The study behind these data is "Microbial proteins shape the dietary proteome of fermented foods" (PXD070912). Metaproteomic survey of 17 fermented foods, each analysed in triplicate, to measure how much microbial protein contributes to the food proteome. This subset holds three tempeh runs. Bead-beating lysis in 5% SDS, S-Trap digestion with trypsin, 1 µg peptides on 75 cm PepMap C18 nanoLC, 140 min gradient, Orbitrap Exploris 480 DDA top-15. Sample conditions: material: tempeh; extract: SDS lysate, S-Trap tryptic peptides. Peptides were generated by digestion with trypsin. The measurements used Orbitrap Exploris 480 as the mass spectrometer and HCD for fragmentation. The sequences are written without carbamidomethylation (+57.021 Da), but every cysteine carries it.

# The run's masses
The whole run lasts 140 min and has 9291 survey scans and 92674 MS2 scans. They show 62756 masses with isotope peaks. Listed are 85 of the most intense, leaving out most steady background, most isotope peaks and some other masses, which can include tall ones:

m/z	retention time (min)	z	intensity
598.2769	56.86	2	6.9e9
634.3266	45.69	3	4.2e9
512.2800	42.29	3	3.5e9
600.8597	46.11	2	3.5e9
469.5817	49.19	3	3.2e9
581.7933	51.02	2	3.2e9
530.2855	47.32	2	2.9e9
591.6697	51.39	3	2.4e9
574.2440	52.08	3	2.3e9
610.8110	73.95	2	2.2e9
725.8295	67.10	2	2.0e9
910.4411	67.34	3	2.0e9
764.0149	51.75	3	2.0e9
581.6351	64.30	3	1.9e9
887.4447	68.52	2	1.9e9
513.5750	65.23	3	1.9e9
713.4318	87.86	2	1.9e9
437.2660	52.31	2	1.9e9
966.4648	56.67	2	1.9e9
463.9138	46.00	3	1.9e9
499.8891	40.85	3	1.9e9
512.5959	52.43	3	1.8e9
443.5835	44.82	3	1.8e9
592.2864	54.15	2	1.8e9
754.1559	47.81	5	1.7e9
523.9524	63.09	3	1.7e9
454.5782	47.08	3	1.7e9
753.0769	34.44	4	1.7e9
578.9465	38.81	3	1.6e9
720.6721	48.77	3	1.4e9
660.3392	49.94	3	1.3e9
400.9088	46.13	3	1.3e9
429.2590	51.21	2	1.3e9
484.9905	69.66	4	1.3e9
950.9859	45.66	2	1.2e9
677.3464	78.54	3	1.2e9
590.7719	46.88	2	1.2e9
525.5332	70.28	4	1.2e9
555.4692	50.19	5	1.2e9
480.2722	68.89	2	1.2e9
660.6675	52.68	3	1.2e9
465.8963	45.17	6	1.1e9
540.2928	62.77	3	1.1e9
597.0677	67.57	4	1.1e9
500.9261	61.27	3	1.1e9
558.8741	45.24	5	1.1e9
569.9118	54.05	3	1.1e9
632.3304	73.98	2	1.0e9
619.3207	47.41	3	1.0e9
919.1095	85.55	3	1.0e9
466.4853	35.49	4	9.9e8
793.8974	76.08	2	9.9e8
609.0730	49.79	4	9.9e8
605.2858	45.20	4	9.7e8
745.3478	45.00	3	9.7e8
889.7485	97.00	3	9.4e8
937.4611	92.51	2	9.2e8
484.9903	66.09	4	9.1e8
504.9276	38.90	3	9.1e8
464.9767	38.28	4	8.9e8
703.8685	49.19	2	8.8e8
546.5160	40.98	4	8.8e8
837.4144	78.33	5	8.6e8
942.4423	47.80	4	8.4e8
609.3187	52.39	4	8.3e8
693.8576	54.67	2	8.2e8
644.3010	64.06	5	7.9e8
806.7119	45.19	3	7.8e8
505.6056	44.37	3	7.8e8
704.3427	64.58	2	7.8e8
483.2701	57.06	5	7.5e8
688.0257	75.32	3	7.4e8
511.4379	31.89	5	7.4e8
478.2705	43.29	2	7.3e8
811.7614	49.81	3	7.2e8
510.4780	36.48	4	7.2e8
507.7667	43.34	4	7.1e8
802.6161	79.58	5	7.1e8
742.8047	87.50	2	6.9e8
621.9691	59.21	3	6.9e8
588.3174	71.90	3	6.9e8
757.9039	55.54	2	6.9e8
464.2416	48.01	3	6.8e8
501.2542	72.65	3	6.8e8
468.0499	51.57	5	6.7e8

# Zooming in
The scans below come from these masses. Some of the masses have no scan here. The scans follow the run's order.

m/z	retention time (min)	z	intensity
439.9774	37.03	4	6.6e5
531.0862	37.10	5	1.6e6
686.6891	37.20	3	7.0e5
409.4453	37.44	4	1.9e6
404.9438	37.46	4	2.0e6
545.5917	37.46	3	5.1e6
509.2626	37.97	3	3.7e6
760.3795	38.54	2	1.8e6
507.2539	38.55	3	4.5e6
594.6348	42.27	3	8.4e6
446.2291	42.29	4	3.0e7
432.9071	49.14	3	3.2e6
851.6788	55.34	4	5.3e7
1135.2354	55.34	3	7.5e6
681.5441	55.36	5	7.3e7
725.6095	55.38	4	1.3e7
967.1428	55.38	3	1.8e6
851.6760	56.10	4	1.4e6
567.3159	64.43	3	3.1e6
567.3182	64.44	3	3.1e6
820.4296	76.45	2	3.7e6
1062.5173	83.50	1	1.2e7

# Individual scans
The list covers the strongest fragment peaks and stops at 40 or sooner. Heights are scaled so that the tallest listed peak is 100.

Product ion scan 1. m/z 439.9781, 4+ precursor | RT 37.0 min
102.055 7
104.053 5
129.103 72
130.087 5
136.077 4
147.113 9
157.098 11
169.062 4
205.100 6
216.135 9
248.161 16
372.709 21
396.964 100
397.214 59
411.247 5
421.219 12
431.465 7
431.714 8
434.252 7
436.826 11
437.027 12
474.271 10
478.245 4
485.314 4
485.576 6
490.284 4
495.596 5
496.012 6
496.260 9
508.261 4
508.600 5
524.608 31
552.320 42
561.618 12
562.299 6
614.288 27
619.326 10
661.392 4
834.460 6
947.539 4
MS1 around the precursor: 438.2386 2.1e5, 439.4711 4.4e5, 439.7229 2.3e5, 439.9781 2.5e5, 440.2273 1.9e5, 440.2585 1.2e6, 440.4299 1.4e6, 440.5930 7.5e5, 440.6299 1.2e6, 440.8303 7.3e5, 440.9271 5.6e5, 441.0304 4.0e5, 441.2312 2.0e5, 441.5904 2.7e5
Assignment: TMSDAEKAPYVAKSEK via the M+2 peak, uncertain or TKWIDREPYAYWK via the M+1 peak, outside chance
The evidence is split between these peptides.
Annotation, assuming the first: imm(E) 102.06 | imm(M) 104.05 | y1-18 129.10 | y1-17 130.09 | imm(Y) 136.08 | y1 147.11 | a2 205.10 | y14^3 508.26 | y14^3 M+1 508.60 | y6 661.39

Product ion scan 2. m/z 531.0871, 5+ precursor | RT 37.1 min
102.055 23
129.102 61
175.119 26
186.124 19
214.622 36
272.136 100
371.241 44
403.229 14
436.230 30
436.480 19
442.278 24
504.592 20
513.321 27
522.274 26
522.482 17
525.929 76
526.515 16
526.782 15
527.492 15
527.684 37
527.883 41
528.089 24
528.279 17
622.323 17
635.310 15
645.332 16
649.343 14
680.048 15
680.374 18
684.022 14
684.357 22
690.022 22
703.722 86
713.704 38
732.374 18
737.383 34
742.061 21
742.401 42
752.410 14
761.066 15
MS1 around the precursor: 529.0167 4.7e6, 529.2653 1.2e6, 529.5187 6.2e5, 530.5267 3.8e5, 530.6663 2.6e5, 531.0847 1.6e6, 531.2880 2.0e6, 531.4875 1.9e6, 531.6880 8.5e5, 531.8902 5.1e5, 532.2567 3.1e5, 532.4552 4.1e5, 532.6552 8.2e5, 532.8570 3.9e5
Assignment: RRDDAPRPGQPGQGPRPAGTAAAPVR, probable
Annotation: y1 175.12 | y3^2 186.12 | b3^2 214.62 | b4^2 272.14 | y3 371.24 | y4 442.28 | y5 513.32 | prec-17^5 527.68 | prec-17^5 M+1 527.88 | y21^3 680.05 | b20^3 690.02 | y22^3 703.72 | b21^3 713.70 | b22^3 737.38 | y23^3 742.06 | y23^3 M+1 742.40 | b23^3 761.07

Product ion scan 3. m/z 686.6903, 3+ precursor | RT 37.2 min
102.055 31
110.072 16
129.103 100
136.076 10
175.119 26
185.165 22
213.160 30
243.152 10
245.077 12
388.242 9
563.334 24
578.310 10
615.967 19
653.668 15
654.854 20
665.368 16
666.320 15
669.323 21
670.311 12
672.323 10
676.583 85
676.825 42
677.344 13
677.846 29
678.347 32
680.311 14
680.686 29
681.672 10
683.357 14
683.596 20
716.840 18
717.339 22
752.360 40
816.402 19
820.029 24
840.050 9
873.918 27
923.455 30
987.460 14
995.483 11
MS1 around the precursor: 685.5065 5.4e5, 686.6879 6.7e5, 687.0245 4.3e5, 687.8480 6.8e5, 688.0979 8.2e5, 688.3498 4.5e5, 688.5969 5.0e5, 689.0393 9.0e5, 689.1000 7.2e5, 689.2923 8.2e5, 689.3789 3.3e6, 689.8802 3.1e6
Assignment: VLVDKATGASYNAHGAN(+0.98)GRR, favoured or VLVDKATGASYN(+0.98)AHGANGRR, outside chance
The doubt is over which residue is modified.
Annotation, assuming the first: imm(H) 110.07 | imm(Y) 136.08 | y1 175.12 | a2 185.17 | b2 213.16 | y3 388.24 | y18^3 615.97 | y19^3 653.67 | y13^2 666.32 | prec-18^3 680.69 | y14^2 716.84 | y14^2 M+1 717.34 | y15^2 752.36 | y16^2 816.40 | y17^2 873.92 | y18^2 923.46

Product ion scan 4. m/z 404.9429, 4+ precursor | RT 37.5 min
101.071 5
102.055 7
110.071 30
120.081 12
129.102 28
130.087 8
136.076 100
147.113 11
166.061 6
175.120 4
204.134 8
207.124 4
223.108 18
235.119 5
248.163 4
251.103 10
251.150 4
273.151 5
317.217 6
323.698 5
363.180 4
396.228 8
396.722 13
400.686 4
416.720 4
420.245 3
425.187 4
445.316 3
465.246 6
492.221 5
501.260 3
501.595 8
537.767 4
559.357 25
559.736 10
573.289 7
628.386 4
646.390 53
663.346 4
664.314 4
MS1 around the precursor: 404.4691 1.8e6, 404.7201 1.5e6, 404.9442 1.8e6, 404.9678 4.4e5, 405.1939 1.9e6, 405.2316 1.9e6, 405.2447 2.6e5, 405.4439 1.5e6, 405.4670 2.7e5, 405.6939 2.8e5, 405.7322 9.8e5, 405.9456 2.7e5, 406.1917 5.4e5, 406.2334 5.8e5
Assignment: KEQLGT(-18.01)EGYHEMGR, outside chance or KEQLGTE(-18.01)GYHEMGR, outside chance
The doubt is over which residue is modified.
Annotation, assuming the first: imm(Q) 101.07 | imm(E) 102.06 | imm(H) 110.07 | imm(Y) 136.08 | y1 175.12 | y3 363.18 | prec-17^4 400.69 | y7^2 425.19 | y4 492.22 | y10^2 559.74

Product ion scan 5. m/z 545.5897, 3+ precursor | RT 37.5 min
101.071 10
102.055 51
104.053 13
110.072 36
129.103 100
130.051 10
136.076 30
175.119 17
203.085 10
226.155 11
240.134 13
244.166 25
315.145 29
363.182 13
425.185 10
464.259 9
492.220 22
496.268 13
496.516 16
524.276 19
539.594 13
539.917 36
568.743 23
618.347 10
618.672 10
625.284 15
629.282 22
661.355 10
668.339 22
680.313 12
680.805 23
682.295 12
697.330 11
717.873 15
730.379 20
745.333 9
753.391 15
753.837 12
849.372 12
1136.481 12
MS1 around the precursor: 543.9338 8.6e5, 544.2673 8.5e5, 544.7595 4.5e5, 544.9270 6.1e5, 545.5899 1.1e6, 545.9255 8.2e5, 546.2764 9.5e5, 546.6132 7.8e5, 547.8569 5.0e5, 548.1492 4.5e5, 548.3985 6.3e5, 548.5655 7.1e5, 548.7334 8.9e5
Assignment: KEQLGTEGYHEMGR, secure
Annotation: imm(Q) 101.07 | imm(E) 102.06 | imm(M) 104.05 | imm(H) 110.07 | imm(Y) 136.08 | y1 175.12 | b2-18 240.13 | y5^2 315.15 | y3 363.18 | y7^2 425.19 | y4 492.22 | prec-18^3 539.59 | prec-17^3 539.92 | y10^2 568.74 | y11^2 625.28 | y5 629.28 | y12-18^2 680.31 | y12-17^2 680.81 | y13^2 753.84 | y7 849.37 | y10 1136.48

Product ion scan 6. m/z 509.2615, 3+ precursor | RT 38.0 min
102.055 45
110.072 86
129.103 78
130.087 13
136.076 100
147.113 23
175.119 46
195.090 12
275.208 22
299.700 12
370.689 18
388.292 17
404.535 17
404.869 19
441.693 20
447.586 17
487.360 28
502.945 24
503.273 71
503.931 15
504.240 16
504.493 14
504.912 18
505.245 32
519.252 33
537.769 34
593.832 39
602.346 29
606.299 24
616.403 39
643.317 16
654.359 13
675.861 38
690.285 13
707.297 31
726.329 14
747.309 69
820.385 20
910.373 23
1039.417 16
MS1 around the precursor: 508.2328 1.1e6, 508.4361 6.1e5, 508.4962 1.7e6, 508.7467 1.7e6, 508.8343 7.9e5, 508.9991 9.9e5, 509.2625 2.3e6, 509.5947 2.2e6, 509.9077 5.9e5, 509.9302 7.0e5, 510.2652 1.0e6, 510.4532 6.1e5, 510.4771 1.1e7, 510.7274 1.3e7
Assignment: SMREEGGYEVIKK, secure
Annotation: imm(E) 102.06 | y1-18 129.10 | y1-17 130.09 | imm(Y) 136.08 | y1 147.11 | y2 275.21 | y5-18^2 299.70 | y3 388.29 | y4 487.36 | y5 616.40 | b6 690.29 | b7 747.31 | b8 910.37 | b9 1039.42

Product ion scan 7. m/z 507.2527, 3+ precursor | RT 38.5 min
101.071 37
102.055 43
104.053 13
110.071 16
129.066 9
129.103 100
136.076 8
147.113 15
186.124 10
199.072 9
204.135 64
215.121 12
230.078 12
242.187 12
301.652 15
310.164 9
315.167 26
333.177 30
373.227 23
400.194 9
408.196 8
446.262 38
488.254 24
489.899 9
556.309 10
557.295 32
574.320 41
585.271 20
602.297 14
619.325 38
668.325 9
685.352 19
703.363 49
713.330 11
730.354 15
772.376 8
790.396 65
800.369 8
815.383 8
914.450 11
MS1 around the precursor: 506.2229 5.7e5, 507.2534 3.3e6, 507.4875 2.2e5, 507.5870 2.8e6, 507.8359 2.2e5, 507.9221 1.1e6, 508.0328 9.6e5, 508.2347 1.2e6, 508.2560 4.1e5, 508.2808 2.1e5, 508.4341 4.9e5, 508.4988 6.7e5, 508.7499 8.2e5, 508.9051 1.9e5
Assignment: KIMDNQSEQLEGK, secure
Annotation: imm(Q) 101.07 | imm(E) 102.06 | imm(M) 104.05 | y1-18 129.10 | y1 147.11 | y2-18 186.12 | y2 204.14 | y4-17^2 215.12 | int DN 230.08 | b2 242.19 | b5^2 301.65 | y3-18 315.17 | y3 333.18 | b3 373.23 | b7-18^2 400.19 | y4 446.26 | b4 488.25 | y5-18 556.31 | y5-17 557.30 | y5 574.32 | b5-17 585.27 | b5 602.30 | y6-18 685.35 | y6 703.36 | b6-17 713.33 | b6 730.35 | y7 790.40 | b7-17 800.37

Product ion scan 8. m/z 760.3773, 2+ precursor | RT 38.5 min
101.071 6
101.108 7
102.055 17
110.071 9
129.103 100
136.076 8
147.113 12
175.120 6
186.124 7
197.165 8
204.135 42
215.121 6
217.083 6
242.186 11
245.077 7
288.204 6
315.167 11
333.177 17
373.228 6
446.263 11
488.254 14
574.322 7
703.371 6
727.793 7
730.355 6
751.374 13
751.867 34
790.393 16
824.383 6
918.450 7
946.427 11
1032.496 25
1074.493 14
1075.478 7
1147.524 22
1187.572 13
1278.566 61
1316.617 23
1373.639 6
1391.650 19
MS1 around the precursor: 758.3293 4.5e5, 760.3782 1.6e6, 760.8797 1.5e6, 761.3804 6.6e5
Same neutral mass as scan 7, at another charge and at about the same time. The peaks in common include scan 7's b4, b6, y1, y2, y3, y4, y5 and y7.
Assignment: KIMDNQSEQLEGK, secure
Annotation: imm(Q) 101.07 | a1 101.11 | imm(E) 102.06 | y1-18 129.10 | y1 147.11 | y2-18 186.12 | y2 204.14 | int SE 217.08 | b2 242.19 | y3-18 315.17 | y3 333.18 | b3 373.23 | y4 446.26 | b4 488.25 | y5 574.32 | b6 730.36 | prec-18^2 751.37 | prec-17^2 751.87 | y7 790.39 | y8 918.45 | b8 946.43 | y9 1032.50 | b9 1074.49 | y10 1147.52 | b10 1187.57 | y11 1278.57 | b11 1316.62 | b12 1373.64 | y12 1391.65

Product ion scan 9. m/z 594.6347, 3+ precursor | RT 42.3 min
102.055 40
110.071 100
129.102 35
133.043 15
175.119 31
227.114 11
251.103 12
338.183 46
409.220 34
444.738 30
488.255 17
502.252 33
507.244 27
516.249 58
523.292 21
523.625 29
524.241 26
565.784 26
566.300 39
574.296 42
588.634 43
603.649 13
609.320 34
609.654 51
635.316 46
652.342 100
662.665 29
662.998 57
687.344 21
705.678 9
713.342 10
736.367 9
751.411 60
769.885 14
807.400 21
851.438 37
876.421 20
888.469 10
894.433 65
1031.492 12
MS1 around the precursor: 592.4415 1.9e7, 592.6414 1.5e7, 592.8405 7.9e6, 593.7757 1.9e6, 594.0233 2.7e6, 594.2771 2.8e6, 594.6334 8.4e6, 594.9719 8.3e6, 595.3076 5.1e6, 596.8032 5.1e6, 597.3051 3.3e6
Assignment: SRIYDTASHVKDYAR, secure
Annotation: imm(H) 110.07 | y1 175.12 | b2-17 227.11 | y3 409.22 | y7^2 444.74 | y8^2 488.26 | b9-18^2 507.24 | b9^2 516.25 | b10^2 565.78 | y10^2 574.30 | prec-18^3 588.63 | b5 635.32 | y5 652.34 | b12^2 687.34 | y12^2 713.34 | b6 736.37 | y6 751.41 | y13^2 769.89 | b7 807.40 | b8-18 876.42 | y7 888.47 | b8 894.43 | b9 1031.49

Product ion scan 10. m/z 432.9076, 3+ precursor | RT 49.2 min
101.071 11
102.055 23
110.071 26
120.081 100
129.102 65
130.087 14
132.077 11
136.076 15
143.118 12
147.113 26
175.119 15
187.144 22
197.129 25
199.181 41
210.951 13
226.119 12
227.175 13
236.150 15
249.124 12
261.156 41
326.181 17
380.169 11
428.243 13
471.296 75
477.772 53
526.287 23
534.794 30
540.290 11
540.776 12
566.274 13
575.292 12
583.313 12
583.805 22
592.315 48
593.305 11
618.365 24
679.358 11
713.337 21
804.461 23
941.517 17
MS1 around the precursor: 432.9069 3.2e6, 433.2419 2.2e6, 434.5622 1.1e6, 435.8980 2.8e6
Assignment: INQHSVFPLNK, secure
Annotation: imm(Q) 101.07 | imm(H) 110.07 | imm(F) 120.08 | y1-18 129.10 | y1-17 130.09 | y1 147.11 | y4^2 236.15 | y2 261.16 | int NQH 380.17 | y4 471.30 | y9-18^2 526.29 | y10-18^2 583.31 | y10-17^2 583.81 | y10^2 592.32 | y5 618.37 | b6 679.36 | y7 804.46 | y8 941.52

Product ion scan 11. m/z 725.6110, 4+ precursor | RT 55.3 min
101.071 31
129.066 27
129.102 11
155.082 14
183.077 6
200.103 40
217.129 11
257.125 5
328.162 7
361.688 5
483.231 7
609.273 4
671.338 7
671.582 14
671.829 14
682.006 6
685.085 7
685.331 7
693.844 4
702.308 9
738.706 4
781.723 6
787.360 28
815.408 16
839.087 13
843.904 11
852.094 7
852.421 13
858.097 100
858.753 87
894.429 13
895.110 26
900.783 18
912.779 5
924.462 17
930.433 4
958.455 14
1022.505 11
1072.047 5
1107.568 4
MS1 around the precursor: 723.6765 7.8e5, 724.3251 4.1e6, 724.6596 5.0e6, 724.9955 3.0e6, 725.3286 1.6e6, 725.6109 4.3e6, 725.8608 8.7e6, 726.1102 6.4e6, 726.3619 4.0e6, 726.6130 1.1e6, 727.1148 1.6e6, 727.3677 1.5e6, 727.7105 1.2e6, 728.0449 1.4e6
Assignment: GAAQGATEAVKQTLGLGEHDQDNRRNY, secure
Annotation: a2 101.07 | b2 129.07 | b3 200.10 | int AQG 257.13 | b4 328.16 | y5^2 361.69 | y7^2 483.23 | y9^2 609.27 | y17^3 682.01 | y11^2 702.31 | y19^3 738.71 | y20^3 781.72 | y13^2 787.36 | y21^3 815.41 | y22^3 839.09 | y14^2 843.90 | y23^3 858.10 | y15^2 894.43 | y24^3 900.78 | y25^3 924.46 | y16^2 958.46 | y17^2 1022.51 | y18^2 1072.05 | y19^2 1107.57

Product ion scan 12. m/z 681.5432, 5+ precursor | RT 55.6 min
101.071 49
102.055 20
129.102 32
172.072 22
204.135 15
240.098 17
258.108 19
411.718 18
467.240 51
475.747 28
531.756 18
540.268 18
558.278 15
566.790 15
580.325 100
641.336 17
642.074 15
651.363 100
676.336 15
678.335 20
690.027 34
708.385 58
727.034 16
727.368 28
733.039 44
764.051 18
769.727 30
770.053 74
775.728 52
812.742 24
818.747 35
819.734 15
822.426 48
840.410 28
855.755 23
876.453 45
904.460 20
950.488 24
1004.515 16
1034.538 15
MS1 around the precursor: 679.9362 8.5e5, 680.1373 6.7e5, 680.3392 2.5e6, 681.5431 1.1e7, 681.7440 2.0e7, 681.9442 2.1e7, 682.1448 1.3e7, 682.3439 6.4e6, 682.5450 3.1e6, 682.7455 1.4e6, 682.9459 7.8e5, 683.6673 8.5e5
Assignment: RFYLAGNQEQEFLKYQQQQQGGSQSQKGK, secure
Annotation: imm(Q) 101.07 | imm(E) 102.06 | y1-18 129.10 | int GN 172.07 | y2 204.14 | int QE-18 240.10 | int QE 258.11 | b7^2 411.72 | b3 467.24 | b8^2 475.75 | b9-17^2 531.76 | b9^2 540.27 | y11-17^2 558.28 | y11^2 566.79 | b4 580.33 | b5 651.36 | y18^3 690.03 | b6 708.39 | y19^3 733.04 | y20^3 775.73 | y21^3 818.75 | b7 822.43 | y15^2 840.41 | y9 876.45 | y16^2 904.46 | b8 950.49 | y10 1004.52 | y18^2 1034.54

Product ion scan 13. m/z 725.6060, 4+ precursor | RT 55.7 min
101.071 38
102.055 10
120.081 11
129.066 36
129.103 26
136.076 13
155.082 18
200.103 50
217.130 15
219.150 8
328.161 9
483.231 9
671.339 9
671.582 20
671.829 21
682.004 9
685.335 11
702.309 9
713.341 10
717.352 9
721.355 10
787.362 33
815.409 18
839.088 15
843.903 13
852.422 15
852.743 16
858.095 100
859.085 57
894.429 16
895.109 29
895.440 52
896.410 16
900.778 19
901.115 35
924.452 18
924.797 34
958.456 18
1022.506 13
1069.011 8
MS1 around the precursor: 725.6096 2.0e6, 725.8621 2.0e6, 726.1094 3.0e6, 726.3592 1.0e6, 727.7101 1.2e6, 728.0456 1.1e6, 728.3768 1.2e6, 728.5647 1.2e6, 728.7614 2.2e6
The same precursor as scan 11 and at about the same time. The peaks in common include that scan's y16^2, y17^2, y17^3, y21^3, y22^3, y23^3, y24^3 and y25^3.
Assignment: GAAQGATEAVKQTLGLGEHDQDNRRNY, probable
Annotation: a2 101.07 | imm(E) 102.06 | b2 129.07 | imm(Y) 136.08 | b3 200.10 | b4 328.16 | y7^2 483.23 | y17^3 682.00 | y11^2 702.31 | prec-17^4 721.36 | y13^2 787.36 | y21^3 815.41 | y22^3 839.09 | y14^2 843.90 | y23^3 858.10 | y15^2 894.43 | y24^3 900.78 | y24^3 M+1 901.12 | y25^3 924.45 | y16^2 958.46 | y17^2 1022.51

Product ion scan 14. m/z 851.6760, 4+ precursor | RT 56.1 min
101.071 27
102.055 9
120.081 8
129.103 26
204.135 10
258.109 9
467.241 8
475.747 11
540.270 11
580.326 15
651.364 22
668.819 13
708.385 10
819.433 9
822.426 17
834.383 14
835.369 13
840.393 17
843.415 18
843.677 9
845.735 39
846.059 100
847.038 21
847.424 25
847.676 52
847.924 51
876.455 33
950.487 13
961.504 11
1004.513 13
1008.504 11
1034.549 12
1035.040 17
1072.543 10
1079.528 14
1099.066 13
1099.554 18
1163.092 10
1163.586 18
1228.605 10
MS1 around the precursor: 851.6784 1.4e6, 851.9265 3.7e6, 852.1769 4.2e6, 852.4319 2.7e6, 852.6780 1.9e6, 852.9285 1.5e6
Same neutral mass as scan 12, at another charge and at about the same time. Shared peaks include scan 12's b6, b7, b8, b8^2, b9^2, y2, y9 and y10.
Assignment: RFYLAGNQEQEFLKYQQQQQGGSQSQKGK, secure
Annotation: imm(Q) 101.07 | imm(E) 102.06 | imm(F) 120.08 | y1-18 129.10 | y2 204.14 | int QE 258.11 | b3 467.24 | b8^2 475.75 | b9^2 540.27 | b4 580.33 | b5 651.36 | b11^2 668.82 | b6 708.39 | y8 819.43 | b7 822.43 | b20^3 843.42 | prec-17^4 847.42 | prec-17^4 M+1 847.68 | prec-17^4 M+2 847.92 | y9 876.46 | b8 950.49 | y10 1004.51 | b16^2 1008.50 | b17^2 1072.54 | b9 1079.53 | y20^2 1163.09 | y20^2 M+1 1163.59

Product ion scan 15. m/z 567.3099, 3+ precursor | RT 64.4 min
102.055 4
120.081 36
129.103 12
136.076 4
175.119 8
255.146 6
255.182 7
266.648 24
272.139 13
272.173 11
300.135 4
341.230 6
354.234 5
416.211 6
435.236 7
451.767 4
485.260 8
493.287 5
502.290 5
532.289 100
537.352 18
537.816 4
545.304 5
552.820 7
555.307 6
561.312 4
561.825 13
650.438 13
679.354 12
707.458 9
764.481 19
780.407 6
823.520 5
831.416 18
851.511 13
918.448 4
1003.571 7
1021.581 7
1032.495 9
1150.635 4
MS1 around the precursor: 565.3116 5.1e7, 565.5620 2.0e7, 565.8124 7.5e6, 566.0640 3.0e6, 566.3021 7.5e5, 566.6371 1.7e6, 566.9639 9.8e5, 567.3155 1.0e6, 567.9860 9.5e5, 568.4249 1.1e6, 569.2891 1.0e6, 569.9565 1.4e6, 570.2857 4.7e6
Assignment: LARPVLGGSS(-18.01)TFPYPR, favoured or LARPVLGGSST(-18.01)FPYPR, outside chance
The doubt is over which residue is modified.
Annotation, assuming the first: imm(F) 120.08 | imm(Y) 136.08 | y1 175.12 | y2-17 255.15 | y4^2 266.65 | y2 272.17 | b3 341.23 | b7^2 354.23 | y7-18^2 416.21 | y3 435.24 | b10-18^2 451.77 | b11-18^2 502.29 | y4 532.29 | b5 537.35 | prec-18^3 561.31 | b6 650.44 | y5 679.35 | b7 707.46 | b8 764.48 | y6 780.41 | a9 823.52 | y7-18 831.42 | b9 851.51 | y8-18 918.45 | b11-18 1003.57 | b11 1021.58 | y10-18 1032.50 | b12-18 1150.64

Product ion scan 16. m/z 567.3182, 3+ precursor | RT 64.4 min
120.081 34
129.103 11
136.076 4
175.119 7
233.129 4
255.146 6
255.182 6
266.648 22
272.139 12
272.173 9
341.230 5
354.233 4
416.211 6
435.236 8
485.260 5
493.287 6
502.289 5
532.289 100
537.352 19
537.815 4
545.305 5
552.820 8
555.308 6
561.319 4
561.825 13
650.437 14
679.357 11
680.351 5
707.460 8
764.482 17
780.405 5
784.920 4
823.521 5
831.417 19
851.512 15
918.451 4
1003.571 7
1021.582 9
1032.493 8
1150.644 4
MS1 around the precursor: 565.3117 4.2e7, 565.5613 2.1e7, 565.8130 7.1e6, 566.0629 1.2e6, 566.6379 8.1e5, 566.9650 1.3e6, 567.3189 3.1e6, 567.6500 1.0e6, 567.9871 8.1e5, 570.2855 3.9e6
Assignment: LARPVLGGSS(-18.01)TFPYPR, favoured or LARPVLGGSST(-18.01)FPYPR, outside chance
The doubt is over which residue is modified.
Annotation, assuming the first: imm(F) 120.08 | imm(Y) 136.08 | y1 175.12 | y2-17 255.15 | y4^2 266.65 | y2 272.17 | b3 341.23 | b7^2 354.23 | y7-18^2 416.21 | y3 435.24 | b11-18^2 502.29 | y4 532.29 | b5 537.35 | b6 650.44 | y5 679.36 | b7 707.46 | b8 764.48 | y6 780.41 | y15-18^2 784.92 | a9 823.52 | y7-18 831.42 | b9 851.51 | y8-18 918.45 | b11-18 1003.57 | b11 1021.58 | y10-18 1032.49 | b12-18 1150.64

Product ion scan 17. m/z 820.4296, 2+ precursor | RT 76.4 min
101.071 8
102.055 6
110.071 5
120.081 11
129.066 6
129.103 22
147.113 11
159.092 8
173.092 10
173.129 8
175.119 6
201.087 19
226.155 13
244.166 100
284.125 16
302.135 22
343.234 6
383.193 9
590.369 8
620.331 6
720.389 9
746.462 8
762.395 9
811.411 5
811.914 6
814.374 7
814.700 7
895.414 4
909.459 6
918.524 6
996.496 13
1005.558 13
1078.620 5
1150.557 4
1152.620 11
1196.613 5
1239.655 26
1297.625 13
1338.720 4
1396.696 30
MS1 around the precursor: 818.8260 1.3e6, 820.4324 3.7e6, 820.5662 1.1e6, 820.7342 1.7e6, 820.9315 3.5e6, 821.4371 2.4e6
Assignment: AETVSFSWNKFVPK, secure
Annotation: imm(E) 102.06 | imm(F) 120.08 | y1-18 129.10 | y1 147.11 | imm(W) 159.09 | a2 173.09 | b2 201.09 | y2-18 226.16 | y2 244.17 | b3-18 284.13 | b3 302.14 | y3 343.23 | b4-18 383.19 | y10^2 620.33 | y12^2 720.39 | prec-17^2 811.91 | y7 918.52 | y8 1005.56 | b10 1150.56 | y9 1152.62 | y10 1239.66 | b11 1297.63 | y11 1338.72 | b12 1396.70

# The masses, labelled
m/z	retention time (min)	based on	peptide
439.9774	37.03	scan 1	TMSDAEKAPYVAKSEK via the M+2 peak (only a guess)
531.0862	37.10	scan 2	RRDDAPRPGQPGQGPRPAGTAAAPVR
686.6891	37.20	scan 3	VLVDKATGASYNAHGAN(+0.98)GRR (site uncertain)
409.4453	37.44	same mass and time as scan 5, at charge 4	KEQLGTEGYHEMGR
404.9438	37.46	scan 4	KEQLGT(-18.01)EGYHEMGR (only a guess)
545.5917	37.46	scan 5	KEQLGTEGYHEMGR
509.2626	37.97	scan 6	SMREEGGYEVIKK
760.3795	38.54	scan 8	KIMDNQSEQLEGK
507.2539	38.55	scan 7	KIMDNQSEQLEGK
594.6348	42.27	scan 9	SRIYDTASHVKDYAR
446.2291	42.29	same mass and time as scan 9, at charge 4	SRIYDTASHVKDYAR
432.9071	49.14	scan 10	INQHSVFPLNK
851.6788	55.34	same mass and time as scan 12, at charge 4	RFYLAGNQEQEFLKYQQQQQGGSQSQKGK
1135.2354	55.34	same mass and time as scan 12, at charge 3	RFYLAGNQEQEFLKYQQQQQGGSQSQKGK
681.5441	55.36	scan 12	RFYLAGNQEQEFLKYQQQQQGGSQSQKGK
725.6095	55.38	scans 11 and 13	GAAQGATEAVKQTLGLGEHDQDNRRNY
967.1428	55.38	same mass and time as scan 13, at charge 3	GAAQGATEAVKQTLGLGEHDQDNRRNY
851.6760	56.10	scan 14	RFYLAGNQEQEFLKYQQQQQGGSQSQKGK
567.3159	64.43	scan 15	LARPVLGGSS(-18.01)TFPYPR (site uncertain)
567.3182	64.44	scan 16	LARPVLGGSS(-18.01)TFPYPR (site uncertain)
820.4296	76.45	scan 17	AETVSFSWNKFVPK
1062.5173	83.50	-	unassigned